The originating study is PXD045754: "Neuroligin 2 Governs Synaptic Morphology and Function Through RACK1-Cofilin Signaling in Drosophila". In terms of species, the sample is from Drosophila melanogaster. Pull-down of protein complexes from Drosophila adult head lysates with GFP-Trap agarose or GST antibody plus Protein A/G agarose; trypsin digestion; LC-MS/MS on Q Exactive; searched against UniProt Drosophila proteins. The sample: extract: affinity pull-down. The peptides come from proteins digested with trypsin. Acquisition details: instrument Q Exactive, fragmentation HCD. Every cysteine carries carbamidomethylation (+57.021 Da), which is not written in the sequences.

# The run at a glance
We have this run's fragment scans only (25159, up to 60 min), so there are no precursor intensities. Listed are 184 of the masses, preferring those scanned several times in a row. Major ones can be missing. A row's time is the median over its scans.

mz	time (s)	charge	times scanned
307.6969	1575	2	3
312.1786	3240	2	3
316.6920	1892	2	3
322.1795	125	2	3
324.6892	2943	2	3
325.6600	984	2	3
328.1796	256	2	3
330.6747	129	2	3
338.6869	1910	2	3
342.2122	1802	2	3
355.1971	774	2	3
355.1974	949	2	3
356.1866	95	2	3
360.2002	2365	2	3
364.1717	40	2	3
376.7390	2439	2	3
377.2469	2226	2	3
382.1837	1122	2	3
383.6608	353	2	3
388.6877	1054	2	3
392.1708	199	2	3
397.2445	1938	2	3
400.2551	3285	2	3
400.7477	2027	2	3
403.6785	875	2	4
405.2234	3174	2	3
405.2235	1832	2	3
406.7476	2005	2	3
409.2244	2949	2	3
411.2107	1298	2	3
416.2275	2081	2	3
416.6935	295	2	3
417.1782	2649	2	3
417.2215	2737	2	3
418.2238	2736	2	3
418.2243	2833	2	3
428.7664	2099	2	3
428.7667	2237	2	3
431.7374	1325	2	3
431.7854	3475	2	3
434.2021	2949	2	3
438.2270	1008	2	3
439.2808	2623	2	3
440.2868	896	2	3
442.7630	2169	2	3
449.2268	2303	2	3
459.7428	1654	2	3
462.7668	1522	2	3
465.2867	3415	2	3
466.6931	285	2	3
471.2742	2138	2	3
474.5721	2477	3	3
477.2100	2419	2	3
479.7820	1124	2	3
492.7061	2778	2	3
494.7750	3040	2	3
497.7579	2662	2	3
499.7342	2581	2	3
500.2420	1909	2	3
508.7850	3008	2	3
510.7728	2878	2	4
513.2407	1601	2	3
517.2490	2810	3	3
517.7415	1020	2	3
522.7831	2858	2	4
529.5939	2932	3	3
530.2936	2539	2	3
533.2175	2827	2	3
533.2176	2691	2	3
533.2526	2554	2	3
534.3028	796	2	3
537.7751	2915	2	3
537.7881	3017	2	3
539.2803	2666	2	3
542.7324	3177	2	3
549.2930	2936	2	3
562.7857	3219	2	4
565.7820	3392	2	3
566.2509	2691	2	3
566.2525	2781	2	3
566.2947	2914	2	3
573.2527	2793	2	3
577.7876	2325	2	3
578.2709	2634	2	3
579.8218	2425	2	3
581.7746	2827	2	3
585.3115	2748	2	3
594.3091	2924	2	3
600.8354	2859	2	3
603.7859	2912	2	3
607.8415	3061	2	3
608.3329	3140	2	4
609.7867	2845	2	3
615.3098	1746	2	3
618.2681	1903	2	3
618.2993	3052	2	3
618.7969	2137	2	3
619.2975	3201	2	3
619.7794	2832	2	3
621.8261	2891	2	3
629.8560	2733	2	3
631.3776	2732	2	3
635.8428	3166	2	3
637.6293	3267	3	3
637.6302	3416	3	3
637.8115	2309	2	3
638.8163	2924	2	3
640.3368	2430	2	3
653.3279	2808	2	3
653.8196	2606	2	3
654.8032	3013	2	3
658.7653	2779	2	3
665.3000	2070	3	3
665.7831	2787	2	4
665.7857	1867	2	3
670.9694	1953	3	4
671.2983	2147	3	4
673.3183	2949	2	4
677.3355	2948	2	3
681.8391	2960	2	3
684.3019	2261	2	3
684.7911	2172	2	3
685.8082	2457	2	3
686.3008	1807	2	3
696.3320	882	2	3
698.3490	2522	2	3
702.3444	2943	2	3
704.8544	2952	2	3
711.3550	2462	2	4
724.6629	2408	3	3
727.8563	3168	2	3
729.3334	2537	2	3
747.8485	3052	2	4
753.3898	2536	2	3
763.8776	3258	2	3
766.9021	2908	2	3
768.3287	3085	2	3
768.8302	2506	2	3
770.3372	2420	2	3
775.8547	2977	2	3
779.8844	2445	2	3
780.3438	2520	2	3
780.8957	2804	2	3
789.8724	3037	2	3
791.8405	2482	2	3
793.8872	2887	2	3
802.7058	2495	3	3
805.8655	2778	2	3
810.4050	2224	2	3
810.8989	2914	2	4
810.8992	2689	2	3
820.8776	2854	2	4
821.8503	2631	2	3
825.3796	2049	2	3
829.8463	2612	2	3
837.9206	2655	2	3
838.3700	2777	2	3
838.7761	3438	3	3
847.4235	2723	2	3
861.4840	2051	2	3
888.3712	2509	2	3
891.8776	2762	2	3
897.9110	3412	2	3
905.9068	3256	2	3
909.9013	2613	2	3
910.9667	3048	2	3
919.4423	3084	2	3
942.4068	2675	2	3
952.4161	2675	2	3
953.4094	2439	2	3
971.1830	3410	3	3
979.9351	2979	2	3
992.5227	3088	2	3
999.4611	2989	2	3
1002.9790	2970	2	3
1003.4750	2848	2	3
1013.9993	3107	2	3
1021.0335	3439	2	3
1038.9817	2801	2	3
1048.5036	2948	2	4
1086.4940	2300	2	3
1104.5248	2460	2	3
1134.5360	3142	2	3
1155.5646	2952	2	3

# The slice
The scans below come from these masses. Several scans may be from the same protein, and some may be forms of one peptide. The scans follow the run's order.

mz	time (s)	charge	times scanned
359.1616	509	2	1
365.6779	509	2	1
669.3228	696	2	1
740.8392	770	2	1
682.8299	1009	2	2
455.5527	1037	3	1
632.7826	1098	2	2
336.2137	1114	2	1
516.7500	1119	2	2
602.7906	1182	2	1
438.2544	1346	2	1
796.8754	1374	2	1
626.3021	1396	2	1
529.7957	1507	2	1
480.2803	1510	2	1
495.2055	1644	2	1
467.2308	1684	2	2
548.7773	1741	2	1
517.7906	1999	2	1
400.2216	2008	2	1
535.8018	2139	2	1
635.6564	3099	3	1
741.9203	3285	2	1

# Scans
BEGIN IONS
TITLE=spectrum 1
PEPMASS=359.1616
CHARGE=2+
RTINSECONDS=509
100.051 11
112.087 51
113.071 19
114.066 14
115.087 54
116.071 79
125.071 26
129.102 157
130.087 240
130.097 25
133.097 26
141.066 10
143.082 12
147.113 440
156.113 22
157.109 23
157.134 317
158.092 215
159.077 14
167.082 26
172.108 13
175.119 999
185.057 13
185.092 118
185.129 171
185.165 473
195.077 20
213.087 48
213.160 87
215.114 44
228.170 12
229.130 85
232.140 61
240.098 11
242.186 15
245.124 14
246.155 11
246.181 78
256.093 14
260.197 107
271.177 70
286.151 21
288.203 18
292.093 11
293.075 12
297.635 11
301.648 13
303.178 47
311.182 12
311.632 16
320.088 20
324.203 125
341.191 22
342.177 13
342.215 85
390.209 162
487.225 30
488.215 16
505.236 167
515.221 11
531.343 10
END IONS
Suggested sequence: DPDSAGR, probability 95%
Peak labels: immonium R-NH3 at 112.087; y(1)-H2O at 157.109; y(1)-NH3 at 158.092; y(1) at 175.119; a(2) at 185.092; b(2)-H2O at 195.077; b(2) at 213.087; y(2)-NH3 at 215.114; y(2) at 232.140; y(3)-NH3 at 286.151; y(6)^2 at 301.648; y(3) at 303.178; y(4) at 390.209; y(5)-H2O at 487.225; y(5)-NH3 at 488.215; y(5) at 505.236

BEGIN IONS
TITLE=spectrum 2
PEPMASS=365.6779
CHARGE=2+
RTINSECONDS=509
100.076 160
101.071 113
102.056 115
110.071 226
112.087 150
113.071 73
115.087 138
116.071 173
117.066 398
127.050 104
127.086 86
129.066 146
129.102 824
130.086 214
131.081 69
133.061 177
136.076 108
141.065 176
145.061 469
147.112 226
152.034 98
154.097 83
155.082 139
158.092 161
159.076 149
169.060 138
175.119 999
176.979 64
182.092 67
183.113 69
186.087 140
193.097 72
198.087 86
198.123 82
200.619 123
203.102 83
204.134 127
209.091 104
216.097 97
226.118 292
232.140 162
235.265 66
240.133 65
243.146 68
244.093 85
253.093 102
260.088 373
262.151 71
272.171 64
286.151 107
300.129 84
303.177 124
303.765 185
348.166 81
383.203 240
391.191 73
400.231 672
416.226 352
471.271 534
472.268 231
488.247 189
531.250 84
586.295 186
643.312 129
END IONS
Suggested sequence: SGDAPQR, probability 99%
Peak labels: immonium Q at 101.071; immonium R-NH3 at 112.087; a(2) at 117.066; b(2)-H2O at 127.050; b(2) at 145.061; y(1)-NH3 at 158.092; y(1) at 175.119; int. GDA at 244.093; b(3) at 260.088; y(2)-NH3 at 286.151; y(2) at 303.177; y(3)-NH3 at 383.203; y(3) at 400.231; y(4) at 471.271; y(5) at 586.295; y(6) at 643.312

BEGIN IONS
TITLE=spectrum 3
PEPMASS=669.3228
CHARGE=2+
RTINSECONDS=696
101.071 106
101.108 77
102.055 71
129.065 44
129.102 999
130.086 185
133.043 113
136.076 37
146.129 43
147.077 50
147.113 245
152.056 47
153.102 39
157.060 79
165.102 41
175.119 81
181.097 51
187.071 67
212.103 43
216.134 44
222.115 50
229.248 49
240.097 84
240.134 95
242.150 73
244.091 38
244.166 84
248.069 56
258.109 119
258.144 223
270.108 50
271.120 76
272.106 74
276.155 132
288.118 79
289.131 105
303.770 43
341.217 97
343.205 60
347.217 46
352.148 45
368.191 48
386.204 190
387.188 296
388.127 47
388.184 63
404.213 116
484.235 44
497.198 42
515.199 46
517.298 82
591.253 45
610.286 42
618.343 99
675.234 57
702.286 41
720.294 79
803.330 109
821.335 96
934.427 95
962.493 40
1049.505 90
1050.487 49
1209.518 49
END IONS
Suggested sequence: KCSGTGETIQEK, probability 99%
Peak labels: immonium Q at 101.071; a(1) at 101.108; immonium E at 102.055; y(1)-H2O at 129.102; y(1)-NH3 at 130.086; immonium C(cam) at 133.043; y(1) at 147.113; int. GE at 187.071; int. QE-H2O at 240.097; int. IQ at 242.150; int. CS at 248.069; int. QE at 258.109; y(2)-H2O at 258.144; int. TGE-H2O at 270.108; b(2)-H2O at 271.120; b(2)-NH3 at 272.106; y(2) at 276.155; int. TGE at 288.118; b(2) at 289.131; y(3)-H2O at 386.204; y(3)-NH3 at 387.188; y(3) at 404.213; y(4) at 517.298; b(6) at 591.253; y(5) at 618.343; b(7)-H2O at 702.286; b(7) at 720.294; b(8)-H2O at 803.330; b(8) at 821.335; b(9) at 934.427; y(10) at 1049.505

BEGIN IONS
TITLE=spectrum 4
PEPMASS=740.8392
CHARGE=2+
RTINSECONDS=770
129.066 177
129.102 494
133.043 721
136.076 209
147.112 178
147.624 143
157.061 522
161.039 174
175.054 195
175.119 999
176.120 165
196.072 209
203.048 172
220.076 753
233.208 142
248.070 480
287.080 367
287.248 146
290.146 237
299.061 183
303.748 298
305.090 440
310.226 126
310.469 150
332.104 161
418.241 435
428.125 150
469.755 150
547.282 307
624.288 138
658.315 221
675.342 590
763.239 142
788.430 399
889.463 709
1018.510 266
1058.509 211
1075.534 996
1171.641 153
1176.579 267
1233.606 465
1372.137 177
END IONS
Suggested sequence: CSGTGETIQEKDR, probability 99%
Peak labels: a(1) at 133.043; y(1) at 175.119; a(2) at 220.076; b(2) at 248.070; b(3)-H2O at 287.080; y(2) at 290.146; b(3) at 305.090; y(3) at 418.241; y(4) at 547.282; y(5)-NH3 at 658.315; y(5) at 675.342; y(6) at 788.430; y(7) at 889.463; y(8) at 1018.510; y(9)-NH3 at 1058.509; y(9) at 1075.534; y(10) at 1176.579; y(11) at 1233.606

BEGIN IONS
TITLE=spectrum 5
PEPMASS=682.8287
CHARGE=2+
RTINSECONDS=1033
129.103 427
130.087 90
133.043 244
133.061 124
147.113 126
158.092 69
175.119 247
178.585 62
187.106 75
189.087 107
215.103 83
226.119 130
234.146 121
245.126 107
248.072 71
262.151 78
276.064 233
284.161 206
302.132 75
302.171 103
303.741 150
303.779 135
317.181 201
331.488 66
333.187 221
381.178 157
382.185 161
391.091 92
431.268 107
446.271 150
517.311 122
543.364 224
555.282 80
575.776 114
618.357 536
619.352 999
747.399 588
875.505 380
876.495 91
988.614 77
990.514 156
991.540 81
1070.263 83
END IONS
Suggested sequence: VDCDKETAIASR, probability 99%
Peak labels: immonium C(cam) at 133.043; y(1)-NH3 at 158.092; y(1) at 175.119; a(2) at 187.106; b(2) at 215.103; y(2)-NH3 at 245.126; y(2) at 262.151; int. ETA at 302.132; y(3) at 333.187; int. DCD at 391.091; y(4) at 446.271; y(5) at 517.311; y(10)^2 at 575.776; y(6) at 618.357; y(7) at 747.399; y(8) at 875.505; y(9) at 990.514

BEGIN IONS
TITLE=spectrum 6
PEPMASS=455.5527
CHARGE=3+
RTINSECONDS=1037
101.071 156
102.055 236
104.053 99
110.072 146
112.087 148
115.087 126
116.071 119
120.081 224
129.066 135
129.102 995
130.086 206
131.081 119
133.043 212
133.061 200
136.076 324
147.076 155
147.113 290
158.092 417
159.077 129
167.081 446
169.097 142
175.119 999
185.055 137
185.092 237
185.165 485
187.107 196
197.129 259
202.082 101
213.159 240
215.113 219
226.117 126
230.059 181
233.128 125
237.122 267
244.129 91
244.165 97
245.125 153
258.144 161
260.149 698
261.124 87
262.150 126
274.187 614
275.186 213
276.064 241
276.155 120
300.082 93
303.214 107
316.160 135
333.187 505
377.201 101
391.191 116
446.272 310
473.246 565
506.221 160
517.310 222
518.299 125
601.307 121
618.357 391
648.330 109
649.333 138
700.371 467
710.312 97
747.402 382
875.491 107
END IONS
Same neutral mass as scan 5, in a different charge state and at about the same time. The peaks in common include scan 5's y(1), y(2), y(3), y(4), y(5), y(6), y(7) and y(8).
Suggested sequence: VDCDKETAIASR, probability 99%
Peak labels: immonium E at 102.055; immonium R-NH3 at 112.087; immonium C(cam) at 133.043; y(1)-NH3 at 158.092; y(1) at 175.119; a(2) at 187.107; y(2)-NH3 at 245.125; y(2) at 262.150; y(3)-NH3 at 316.160; y(3) at 333.187; y(4) at 446.272; y(5) at 517.310; y(6) at 618.357; y(7) at 747.402; y(8) at 875.491

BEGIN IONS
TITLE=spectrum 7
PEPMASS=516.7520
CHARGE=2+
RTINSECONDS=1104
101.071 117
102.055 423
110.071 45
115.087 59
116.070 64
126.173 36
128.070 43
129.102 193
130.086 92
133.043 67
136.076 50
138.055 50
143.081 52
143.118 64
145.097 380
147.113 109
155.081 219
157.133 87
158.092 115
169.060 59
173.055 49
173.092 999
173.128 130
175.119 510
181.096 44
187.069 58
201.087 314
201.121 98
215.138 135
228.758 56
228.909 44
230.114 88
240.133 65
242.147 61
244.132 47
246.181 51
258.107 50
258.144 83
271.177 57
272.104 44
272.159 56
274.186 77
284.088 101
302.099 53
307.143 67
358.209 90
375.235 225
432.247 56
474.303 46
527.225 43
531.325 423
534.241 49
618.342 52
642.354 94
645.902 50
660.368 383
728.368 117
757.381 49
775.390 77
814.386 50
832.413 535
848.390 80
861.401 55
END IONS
Suggested sequence: AEGDEGVTVR, probability 99%
Peak labels: immonium E at 102.055; y(1)-NH3 at 158.092; int. EG-H2O at 169.060; int. GD at 173.055; a(2) at 173.092; int. VT-CO at 173.128; y(1) at 175.119; int. EG at 187.069; b(2) at 201.087; int. VT at 201.121; a(3) at 230.114; int. GVT-H2O at 240.133; b(3) at 258.107; int. GVT at 258.144; y(2) at 274.186; int. EGD-H2O at 284.088; int. EGD at 302.099; y(3)-NH3 at 358.209; y(3) at 375.235; y(4) at 474.303; y(5) at 531.325; y(6)-H2O at 642.354; y(6) at 660.368; y(7)-H2O at 757.381; y(7) at 775.390; y(8) at 832.413

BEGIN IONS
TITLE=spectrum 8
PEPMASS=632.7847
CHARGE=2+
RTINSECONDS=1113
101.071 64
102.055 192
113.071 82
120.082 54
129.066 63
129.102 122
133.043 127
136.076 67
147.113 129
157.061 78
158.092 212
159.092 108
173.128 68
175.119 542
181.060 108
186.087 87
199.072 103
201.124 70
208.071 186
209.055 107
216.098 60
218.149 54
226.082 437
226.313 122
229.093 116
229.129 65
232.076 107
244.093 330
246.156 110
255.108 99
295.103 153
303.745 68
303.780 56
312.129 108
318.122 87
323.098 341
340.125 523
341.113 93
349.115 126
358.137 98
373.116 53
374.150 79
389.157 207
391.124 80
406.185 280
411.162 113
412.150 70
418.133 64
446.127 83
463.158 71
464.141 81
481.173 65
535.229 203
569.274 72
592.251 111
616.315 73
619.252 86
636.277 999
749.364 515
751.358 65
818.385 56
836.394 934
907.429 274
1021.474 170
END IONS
Suggested sequence: ENNASITECAR, probability 99%
Peak labels: a(1) at 102.055; immonium C(cam) at 133.043; y(1)-NH3 at 158.092; int. SI-CO at 173.128; y(1) at 175.119; int. NA at 186.087; int. SI at 201.124; a(2) at 216.098; b(2)-H2O at 226.082; int. NN at 229.093; y(2)-NH3 at 229.129; int. CA at 232.076; b(2) at 244.093; y(2) at 246.156; b(3)-H2O at 340.125; b(3)-NH3 at 341.113; b(3) at 358.137; y(3)-NH3 at 389.157; y(3) at 406.185; b(4)-H2O at 411.162; b(4)-NH3 at 412.150; y(4) at 535.229; y(5)-NH3 at 619.252; y(5) at 636.277; y(6) at 749.364; y(7)-H2O at 818.385; y(7) at 836.394; y(8) at 907.429; y(9) at 1021.474

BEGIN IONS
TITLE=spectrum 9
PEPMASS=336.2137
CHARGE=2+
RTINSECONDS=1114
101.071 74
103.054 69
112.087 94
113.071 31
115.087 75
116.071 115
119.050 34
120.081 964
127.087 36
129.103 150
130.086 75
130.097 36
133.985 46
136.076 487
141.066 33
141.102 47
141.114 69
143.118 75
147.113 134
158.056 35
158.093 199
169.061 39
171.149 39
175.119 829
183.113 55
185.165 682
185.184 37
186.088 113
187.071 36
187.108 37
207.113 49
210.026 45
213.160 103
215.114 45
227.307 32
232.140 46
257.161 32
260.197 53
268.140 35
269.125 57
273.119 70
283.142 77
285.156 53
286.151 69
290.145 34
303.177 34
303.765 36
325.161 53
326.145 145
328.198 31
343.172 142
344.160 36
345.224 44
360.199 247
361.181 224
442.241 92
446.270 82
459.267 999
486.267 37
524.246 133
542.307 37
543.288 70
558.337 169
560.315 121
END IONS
Suggested sequence: none found

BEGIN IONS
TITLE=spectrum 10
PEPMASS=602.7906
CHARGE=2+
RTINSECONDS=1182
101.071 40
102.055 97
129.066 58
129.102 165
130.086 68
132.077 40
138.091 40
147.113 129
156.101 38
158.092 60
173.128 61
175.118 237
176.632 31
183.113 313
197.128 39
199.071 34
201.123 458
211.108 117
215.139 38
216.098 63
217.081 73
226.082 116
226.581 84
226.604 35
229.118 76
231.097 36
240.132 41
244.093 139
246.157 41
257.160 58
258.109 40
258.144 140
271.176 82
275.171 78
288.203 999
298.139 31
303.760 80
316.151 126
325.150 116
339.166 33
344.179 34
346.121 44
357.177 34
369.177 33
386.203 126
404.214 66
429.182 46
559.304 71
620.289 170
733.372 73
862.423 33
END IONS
Suggested sequence: EVNELSEEQK, probability 99%
Peak labels: immonium Q at 101.071; a(1) at 102.055; y(1)-H2O at 129.102; y(1)-NH3 at 130.086; y(1) at 147.113; a(2) at 201.123; b(2)-H2O at 211.108; b(2) at 229.118; y(2)-H2O at 257.160; y(2)-NH3 at 258.144; y(2) at 275.171; b(3)-H2O at 325.150; int. NEL-H2O at 339.166; int. NEL at 357.177; y(3)-H2O at 386.203; y(3) at 404.214; y(5) at 620.289; y(6) at 733.372

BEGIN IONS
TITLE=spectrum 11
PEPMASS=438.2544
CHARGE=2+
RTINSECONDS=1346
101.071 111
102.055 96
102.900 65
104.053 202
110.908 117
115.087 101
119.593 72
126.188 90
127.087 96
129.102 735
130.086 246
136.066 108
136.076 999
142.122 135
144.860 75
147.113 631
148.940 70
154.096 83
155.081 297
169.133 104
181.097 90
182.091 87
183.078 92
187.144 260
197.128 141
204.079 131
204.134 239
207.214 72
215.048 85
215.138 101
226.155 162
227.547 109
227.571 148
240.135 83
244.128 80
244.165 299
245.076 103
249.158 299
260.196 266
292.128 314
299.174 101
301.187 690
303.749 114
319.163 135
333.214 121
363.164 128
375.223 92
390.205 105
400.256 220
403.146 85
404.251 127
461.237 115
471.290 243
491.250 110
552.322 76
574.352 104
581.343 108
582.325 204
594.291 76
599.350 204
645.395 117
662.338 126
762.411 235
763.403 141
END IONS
Suggested sequence: IYQAVGPK, probability 99%
Peak labels: immonium Q at 101.071; y(1)-H2O at 129.102; y(1)-NH3 at 130.086; immonium Y at 136.076; y(1) at 147.113; y(2)-H2O at 226.155; y(2) at 244.165; a(2) at 249.158; y(3) at 301.187; int. YQA at 363.164; y(4) at 400.256; y(5) at 471.290; y(6)-NH3 at 582.325; y(6) at 599.350; y(7) at 762.411

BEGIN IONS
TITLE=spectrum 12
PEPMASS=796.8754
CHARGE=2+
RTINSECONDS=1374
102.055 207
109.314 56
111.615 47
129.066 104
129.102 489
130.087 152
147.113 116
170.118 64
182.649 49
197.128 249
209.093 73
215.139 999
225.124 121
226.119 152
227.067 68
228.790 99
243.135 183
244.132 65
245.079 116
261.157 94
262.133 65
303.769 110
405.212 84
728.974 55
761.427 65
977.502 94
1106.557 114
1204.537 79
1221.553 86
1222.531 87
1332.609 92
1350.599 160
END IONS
Suggested sequence: EIEDETDRVTGSNK, probability 99%
Peak labels: a(1) at 102.055; y(1)-H2O at 129.102; y(1)-NH3 at 130.087; y(1) at 147.113; a(2) at 215.139; b(2)-H2O at 225.124; int. ED-H2O at 227.067; b(2) at 243.135; y(2)-NH3 at 244.132; int. ED at 245.079; y(2) at 261.157; y(4) at 405.212; y(7) at 761.427; y(9) at 977.502; y(10) at 1106.557; y(11)-NH3 at 1204.537; y(11) at 1221.553; b(12) at 1332.609; y(12) at 1350.599

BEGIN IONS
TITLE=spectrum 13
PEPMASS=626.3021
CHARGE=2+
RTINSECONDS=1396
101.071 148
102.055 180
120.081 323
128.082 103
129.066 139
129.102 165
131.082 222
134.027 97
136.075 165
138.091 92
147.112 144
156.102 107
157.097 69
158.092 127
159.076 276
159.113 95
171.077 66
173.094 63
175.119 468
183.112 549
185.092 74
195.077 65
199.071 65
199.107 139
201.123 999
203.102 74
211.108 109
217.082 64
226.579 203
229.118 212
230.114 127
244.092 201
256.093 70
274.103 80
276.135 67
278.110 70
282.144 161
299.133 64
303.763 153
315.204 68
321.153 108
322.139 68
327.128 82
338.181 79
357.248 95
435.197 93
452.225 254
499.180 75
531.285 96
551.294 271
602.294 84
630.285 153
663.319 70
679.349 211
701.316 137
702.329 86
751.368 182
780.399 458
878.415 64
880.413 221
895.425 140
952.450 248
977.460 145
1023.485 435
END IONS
Suggested sequence: EVAGDTQVNYR, probability 99%
Peak labels: immonium Q at 101.071; a(1) at 102.055; int. AG at 129.066; immonium Y at 136.075; y(1)-NH3 at 158.092; y(1) at 175.119; int. DT-H2O at 199.071; a(2) at 201.123; b(2)-H2O at 211.108; int. DT at 217.082; b(2) at 229.118; int. TQ at 230.114; int. AGD at 244.092; int. GDT-H2O at 256.093; int. GDT at 274.103; b(3)-H2O at 282.144; y(2)-NH3 at 321.153; y(2) at 338.181; y(3)-NH3 at 435.197; y(3) at 452.225; y(4) at 551.294; y(5) at 679.349; b(7) at 701.316; y(6) at 780.399; y(7) at 895.425; y(8) at 952.450; y(9) at 1023.485

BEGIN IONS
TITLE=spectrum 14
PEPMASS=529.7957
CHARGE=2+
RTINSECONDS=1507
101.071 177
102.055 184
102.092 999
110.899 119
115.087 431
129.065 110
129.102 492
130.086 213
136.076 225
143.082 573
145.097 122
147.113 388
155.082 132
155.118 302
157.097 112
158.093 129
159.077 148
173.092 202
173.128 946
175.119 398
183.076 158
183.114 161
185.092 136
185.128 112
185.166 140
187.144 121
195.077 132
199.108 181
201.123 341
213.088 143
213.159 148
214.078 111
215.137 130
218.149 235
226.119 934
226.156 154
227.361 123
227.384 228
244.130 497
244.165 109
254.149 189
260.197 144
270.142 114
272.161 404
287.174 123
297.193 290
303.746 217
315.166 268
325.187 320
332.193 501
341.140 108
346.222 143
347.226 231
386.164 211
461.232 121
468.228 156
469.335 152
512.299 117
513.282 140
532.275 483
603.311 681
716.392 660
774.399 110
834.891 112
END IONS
Suggested sequence: AATVLAAENAK, probability 99%
Peak labels: immonium E at 102.055; a(2) at 115.087; y(1)-H2O at 129.102; y(1)-NH3 at 130.086; b(2) at 143.082; y(1) at 147.113; y(2)-NH3 at 201.123; y(2) at 218.149; b(3)-H2O at 226.119; b(3) at 244.130; int. ATV-H2O at 254.149; int. ATV at 272.161; y(3)-NH3 at 315.166; b(4)-H2O at 325.187; y(3) at 332.193; int. AAEN at 386.164; y(4) at 461.232; y(5) at 532.275; y(6) at 603.311; y(7) at 716.392

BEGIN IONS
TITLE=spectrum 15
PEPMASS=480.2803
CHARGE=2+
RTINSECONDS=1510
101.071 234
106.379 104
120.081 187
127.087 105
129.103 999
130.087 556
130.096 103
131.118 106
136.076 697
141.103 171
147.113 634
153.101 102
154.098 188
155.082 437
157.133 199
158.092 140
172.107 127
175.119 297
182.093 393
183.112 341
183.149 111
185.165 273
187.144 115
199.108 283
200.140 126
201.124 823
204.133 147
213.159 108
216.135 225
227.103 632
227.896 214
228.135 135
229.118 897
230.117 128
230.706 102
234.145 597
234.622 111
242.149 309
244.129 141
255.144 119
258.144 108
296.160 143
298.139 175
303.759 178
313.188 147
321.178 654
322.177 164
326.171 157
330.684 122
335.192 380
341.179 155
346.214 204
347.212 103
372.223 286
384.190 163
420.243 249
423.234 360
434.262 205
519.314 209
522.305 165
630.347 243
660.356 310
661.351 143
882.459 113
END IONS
Suggested sequence: QALQVVSSK, probability 95%
Peak labels: a(1) at 101.071; y(1)-H2O at 129.103; y(1)-NH3 at 130.087; y(1) at 147.113; a(2) at 172.107; b(2)-H2O at 182.093; y(2)-H2O at 216.135; y(2) at 234.145; b(3)-NH3 at 296.160; b(3) at 313.188; y(3) at 321.178; y(7)-NH3^2 at 372.223; y(4) at 420.243; b(4)-H2O at 423.234; y(5) at 519.314; b(5)-H2O at 522.305; y(6)-NH3 at 630.347

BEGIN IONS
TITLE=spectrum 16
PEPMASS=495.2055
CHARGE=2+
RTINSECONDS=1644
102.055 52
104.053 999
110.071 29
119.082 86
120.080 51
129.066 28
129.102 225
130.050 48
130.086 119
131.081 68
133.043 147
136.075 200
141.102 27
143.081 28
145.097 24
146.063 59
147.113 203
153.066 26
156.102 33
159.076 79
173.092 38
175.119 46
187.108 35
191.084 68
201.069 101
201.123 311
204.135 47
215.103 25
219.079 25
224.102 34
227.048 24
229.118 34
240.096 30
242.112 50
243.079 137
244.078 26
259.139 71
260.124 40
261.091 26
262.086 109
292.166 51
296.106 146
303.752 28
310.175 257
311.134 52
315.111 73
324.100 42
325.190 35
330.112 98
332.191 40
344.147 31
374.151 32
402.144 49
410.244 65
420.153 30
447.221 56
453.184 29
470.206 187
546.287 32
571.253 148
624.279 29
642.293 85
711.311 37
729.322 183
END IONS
Suggested sequence: (+42.01)-SMSATCYK, probability 99%
Peak labels: a(1) at 102.055; immonium M at 104.053; y(1)-H2O at 129.102; b(1) at 130.050; y(1)-NH3 at 130.086; int. SA-CO at 131.081; immonium C(cam) at 133.043; immonium Y at 136.075; int. AT-CO at 145.097; y(1) at 147.113; int. SA at 159.076; int. AT at 173.092; int. MS-CO at 191.084; int. MS-H2O at 201.069; int. MS at 219.079; int. SAT-H2O at 242.112; b(2)-H2O at 243.079; int. SAT at 260.124; b(2) at 261.091; int. TC at 262.086; y(2)-H2O at 292.166; int. CY-CO at 296.106; y(2) at 310.175; int. CY at 324.100; b(3)-H2O at 330.112; int. SATC at 420.153; y(3)-NH3 at 453.184; y(3) at 470.206; y(4) at 571.253; y(5)-H2O at 624.279; y(5) at 642.293; y(6)-H2O at 711.311; y(6) at 729.322

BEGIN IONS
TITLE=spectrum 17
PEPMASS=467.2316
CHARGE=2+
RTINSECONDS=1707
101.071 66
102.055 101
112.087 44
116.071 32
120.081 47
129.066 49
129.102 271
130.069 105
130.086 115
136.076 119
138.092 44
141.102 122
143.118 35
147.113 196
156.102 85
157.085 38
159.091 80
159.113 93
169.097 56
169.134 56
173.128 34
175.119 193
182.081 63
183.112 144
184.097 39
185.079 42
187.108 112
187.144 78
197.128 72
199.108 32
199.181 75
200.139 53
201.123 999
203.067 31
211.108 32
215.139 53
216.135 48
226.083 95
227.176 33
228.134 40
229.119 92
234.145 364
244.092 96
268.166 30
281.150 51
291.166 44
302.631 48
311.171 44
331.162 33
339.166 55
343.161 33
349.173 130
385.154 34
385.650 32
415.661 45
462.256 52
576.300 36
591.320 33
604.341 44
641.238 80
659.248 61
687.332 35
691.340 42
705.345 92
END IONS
Suggested sequence: DLENLDSK, probability 99%
Peak labels: immonium E at 102.055; y(1)-H2O at 129.102; y(1)-NH3 at 130.086; y(1) at 147.113; a(2) at 201.123; b(2)-H2O at 211.108; y(2)-H2O at 216.135; b(2) at 229.119; y(2) at 234.145; y(3)-H2O at 331.162; int. NLD at 343.161; y(3) at 349.173; y(4) at 462.256; y(5) at 576.300; y(6)-H2O at 687.332; y(6) at 705.345

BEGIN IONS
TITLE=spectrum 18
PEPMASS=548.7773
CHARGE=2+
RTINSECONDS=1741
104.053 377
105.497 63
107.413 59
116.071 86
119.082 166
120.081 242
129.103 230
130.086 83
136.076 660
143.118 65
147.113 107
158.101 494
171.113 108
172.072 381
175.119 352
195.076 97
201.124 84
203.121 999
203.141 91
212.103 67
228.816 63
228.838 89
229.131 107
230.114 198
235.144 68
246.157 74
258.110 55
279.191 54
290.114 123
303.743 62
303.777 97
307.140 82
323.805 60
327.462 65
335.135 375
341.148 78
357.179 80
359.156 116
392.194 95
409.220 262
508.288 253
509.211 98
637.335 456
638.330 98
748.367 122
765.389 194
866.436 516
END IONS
Suggested sequence: MVTQEVYAR, probability 99%
Peak labels: immonium M at 104.053; immonium Y at 136.076; y(1) at 175.119; int. VT at 201.124; a(2) at 203.121; int. TQ-H2O at 212.103; y(2)-NH3 at 229.131; int. TQ at 230.114; y(2) at 246.157; int. QE at 258.110; int. TQE-H2O at 341.148; int. QEV at 357.179; int. TQE at 359.156; y(3)-NH3 at 392.194; y(3) at 409.220; y(4) at 508.288; y(5) at 637.335; y(6)-NH3 at 748.367; y(6) at 765.389; y(7) at 866.436

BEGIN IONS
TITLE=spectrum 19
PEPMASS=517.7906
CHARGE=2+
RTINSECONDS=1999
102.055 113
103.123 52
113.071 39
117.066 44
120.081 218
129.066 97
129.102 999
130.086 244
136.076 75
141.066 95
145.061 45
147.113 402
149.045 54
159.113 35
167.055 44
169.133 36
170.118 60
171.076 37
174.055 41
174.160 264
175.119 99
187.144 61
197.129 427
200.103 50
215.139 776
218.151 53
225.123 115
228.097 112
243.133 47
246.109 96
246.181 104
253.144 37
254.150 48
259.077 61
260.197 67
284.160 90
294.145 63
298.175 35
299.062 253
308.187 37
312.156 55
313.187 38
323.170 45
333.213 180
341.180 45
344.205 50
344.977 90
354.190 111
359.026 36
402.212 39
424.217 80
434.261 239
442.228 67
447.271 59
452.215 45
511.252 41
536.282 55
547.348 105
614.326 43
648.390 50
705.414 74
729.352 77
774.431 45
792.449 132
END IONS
Suggested sequence: ELSGTLTSVK, probability 99%
Peak labels: a(1) at 102.055; y(1)-H2O at 129.102; y(1)-NH3 at 130.086; y(1) at 147.113; a(2) at 215.139; b(2)-H2O at 225.123; int. SGT-H2O at 228.097; b(2) at 243.133; int. SGT at 246.109; y(2) at 246.181; b(3)-H2O at 312.156; y(3) at 333.213; y(7)-H2O^2 at 344.205; y(4) at 434.261; y(5) at 547.348; y(6) at 648.390; y(7) at 705.414; y(8)-H2O at 774.431; y(8) at 792.449

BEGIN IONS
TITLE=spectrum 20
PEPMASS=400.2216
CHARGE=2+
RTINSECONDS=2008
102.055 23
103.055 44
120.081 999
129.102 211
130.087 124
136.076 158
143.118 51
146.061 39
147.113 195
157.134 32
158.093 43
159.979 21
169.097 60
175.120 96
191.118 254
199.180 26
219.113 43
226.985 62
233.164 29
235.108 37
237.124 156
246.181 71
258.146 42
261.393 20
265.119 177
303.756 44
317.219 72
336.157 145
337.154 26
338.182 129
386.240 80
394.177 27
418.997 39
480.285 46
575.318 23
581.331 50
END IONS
Suggested sequence: AFTYAVK, probability 99%
Peak labels: immonium F at 120.081; y(1)-H2O at 129.102; y(1)-NH3 at 130.087; immonium Y at 136.076; y(1) at 147.113; a(2) at 191.118; b(2) at 219.113; int. YA at 235.108; int. TY-CO at 237.124; y(2) at 246.181; int. TY at 265.119; y(3) at 317.219; int. TYA at 336.157; y(4) at 480.285; y(5) at 581.331

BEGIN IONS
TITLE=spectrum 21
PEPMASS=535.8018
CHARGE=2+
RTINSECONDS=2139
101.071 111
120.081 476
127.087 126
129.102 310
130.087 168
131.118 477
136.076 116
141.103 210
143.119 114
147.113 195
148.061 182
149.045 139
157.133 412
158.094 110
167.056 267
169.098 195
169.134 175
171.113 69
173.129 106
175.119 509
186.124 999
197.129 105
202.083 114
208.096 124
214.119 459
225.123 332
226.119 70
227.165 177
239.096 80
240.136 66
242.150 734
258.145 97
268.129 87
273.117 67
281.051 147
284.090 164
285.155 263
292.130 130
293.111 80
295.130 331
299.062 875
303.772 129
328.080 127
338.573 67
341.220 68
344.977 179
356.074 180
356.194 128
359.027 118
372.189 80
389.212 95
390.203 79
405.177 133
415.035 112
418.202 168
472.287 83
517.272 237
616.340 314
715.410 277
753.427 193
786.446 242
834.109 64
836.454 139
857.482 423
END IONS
Suggested sequence: NVAAVVVGADR, probability 99%
Peak labels: y(1)-NH3 at 158.094; y(1) at 175.119; a(2) at 186.124; b(2) at 214.119; int. VAA at 242.150; b(3)-NH3 at 268.129; y(2)-NH3 at 273.117; b(3) at 285.155; int. VAAV at 341.220; b(4) at 356.194; y(4) at 418.202; y(5) at 517.272; y(6) at 616.340; y(7) at 715.410; y(8) at 786.446; y(9) at 857.482

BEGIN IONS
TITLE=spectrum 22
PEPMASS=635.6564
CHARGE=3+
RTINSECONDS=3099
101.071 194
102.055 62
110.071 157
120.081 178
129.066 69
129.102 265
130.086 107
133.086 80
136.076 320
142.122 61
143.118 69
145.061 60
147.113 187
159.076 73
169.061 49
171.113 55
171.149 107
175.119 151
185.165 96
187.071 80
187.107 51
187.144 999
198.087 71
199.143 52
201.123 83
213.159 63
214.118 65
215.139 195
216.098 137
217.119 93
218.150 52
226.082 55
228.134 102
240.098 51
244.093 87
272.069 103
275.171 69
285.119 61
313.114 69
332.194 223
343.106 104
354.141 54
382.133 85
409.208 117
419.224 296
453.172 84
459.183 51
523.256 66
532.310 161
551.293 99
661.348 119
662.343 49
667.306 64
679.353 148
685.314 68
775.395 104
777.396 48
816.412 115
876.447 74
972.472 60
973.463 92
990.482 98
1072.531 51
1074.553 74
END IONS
Suggested sequence: TIEGSGSALVNTNELSGGAK, probability 99%
Peak labels: int. GA-CO at 101.071; immonium E at 102.055; int. GA at 129.066; y(1)-H2O at 129.102; y(1)-NH3 at 130.086; int. GS at 145.061; y(1) at 147.113; int. SA at 159.076; int. EG-H2O at 169.061; int. LV-CO at 185.165; int. EG at 187.071; a(2) at 187.144; int. NT-H2O at 198.087; y(2)-NH3 at 201.123; int. LV at 213.159; int. VN at 214.118; b(2) at 215.139; int. NT at 216.098; y(2) at 218.150; int. NE-H2O at 226.082; int. NE at 244.093; y(3) at 275.171; y(4) at 332.194; y(5) at 419.224; int. NTNE at 459.183; y(6) at 532.310; y(7) at 661.348; b(8)-H2O at 685.314; y(8) at 775.395; b(9) at 816.412; y(9) at 876.447; y(10)-H2O at 972.472; y(10)-NH3 at 973.463; y(10) at 990.482; y(11)-NH3 at 1072.531

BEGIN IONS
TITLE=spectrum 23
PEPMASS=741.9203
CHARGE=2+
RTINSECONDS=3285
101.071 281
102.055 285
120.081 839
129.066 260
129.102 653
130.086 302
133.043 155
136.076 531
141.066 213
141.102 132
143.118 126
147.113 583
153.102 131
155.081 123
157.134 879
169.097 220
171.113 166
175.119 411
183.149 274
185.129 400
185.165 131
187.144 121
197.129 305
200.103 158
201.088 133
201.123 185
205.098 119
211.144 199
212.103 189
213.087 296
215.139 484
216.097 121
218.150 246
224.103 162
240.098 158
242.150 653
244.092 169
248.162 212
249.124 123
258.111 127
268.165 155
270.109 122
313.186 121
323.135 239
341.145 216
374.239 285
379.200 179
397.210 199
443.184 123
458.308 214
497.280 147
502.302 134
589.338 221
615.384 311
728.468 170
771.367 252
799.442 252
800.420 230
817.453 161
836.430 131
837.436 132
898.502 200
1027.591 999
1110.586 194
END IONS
Suggested sequence: AIGAN(+0.98)GAQAILQGVAK, probability 80%; else other, probability 20%
Peak labels: immonium Q at 101.071; y(1)-H2O at 129.102; y(1)-NH3 at 130.086; y(1) at 147.113; a(2) at 157.134; b(2) at 185.129; y(2)-NH3 at 201.123; y(2) at 218.150; b(3) at 242.150; int. GAN(+0.98) at 244.092; b(4) at 313.186; y(4) at 374.239; y(5) at 502.302; y(6) at 615.384; y(7) at 728.468

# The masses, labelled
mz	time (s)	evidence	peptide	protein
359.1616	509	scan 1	DPDSAGR	NADH dehydrogenase [ubiquinone] 1 alpha subcomplex subunit 9, mitochondrial (A0A024E3A5)
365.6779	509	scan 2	SGDAPQR	Nup358
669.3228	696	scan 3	KCSGTGETIQEK	Droj2
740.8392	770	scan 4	CSGTGETIQEKDR	Droj2
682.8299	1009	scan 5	VDCDKETAIASR	ERp44
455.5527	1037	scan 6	VDCDKETAIASR	ERp44
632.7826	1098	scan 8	ENNASITECAR	Nup358
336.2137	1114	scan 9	no label	-
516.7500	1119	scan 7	AEGDEGVTVR	DNA/RNA non-specific endonuclease domain-containing protein (Q9VU22)
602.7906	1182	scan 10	EVNELSEEQK	sw
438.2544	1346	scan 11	IYQAVGPK	NADH dehydrogenase [ubiquinone] 1 alpha subcomplex subunit 9, mitochondrial (A0A024E3A5)
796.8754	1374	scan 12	EIEDETDRVTGSNK	shi
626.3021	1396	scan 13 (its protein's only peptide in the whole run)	EVAGDTQVNYR	Zn72D (rests on one peptide)
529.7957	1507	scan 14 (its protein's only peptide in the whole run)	AATVLAAENAK	HemK1 (rests on one peptide)
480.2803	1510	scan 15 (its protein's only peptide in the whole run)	QALQVVSSK	DmP29 (rests on one peptide)
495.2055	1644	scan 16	(+42.01)-SMSATCYK	CNBP
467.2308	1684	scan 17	DLENLDSK	ERp44
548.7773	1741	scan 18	MVTQEVYAR	Rab39
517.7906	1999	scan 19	ELSGTLTSVK	CHOp24
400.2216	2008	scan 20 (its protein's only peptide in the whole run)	AFTYAVK	TM9SF3 (rests on one peptide)
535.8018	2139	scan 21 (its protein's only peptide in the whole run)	NVAAVVVGADR	CG11334 (rests on one peptide)
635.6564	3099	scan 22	TIEGSGSALVNTNELSGGAK	shi
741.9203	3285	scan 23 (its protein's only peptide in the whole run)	AIGAN(+0.98)GAQAILQGVAK (uncertain)	CG11334, if the peptide is right (rests on one peptide)

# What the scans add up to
- Scans 1 and 11: 2 peptides of NADH dehydrogenase [ubiquinone] 1 alpha subcomplex subunit 9, mitochondrial (CG6020-RA, A0A024E3A5). These scans cover residues 274-288 of its 416 residues.
- Scans 2 and 8: 2 peptides of E3 SUMO-protein ligase RanBP2 (Nup358, A0A0B4K7J2). These scans cover residues 108-118 and 287-293 of its 2718 residues.
- Scans 3 and 4: 2 peptides of DnaJ-like-2, isoform A (Droj2, Q9VFV9). These scans cover residues 185-198 of its 403 residues.
- Scans 5, 6 and 17: 2 peptides of Endoplasmic reticulum protein 44, isoform A (ERp44, Q95TL8). These scans cover residues 94-105 and 156-163 of its 412 residues.
- Scans 12 and 22: 2 peptides of Dynamin (shi, P27619). These scans cover residues 95-108 and 338-357 of its 877 residues.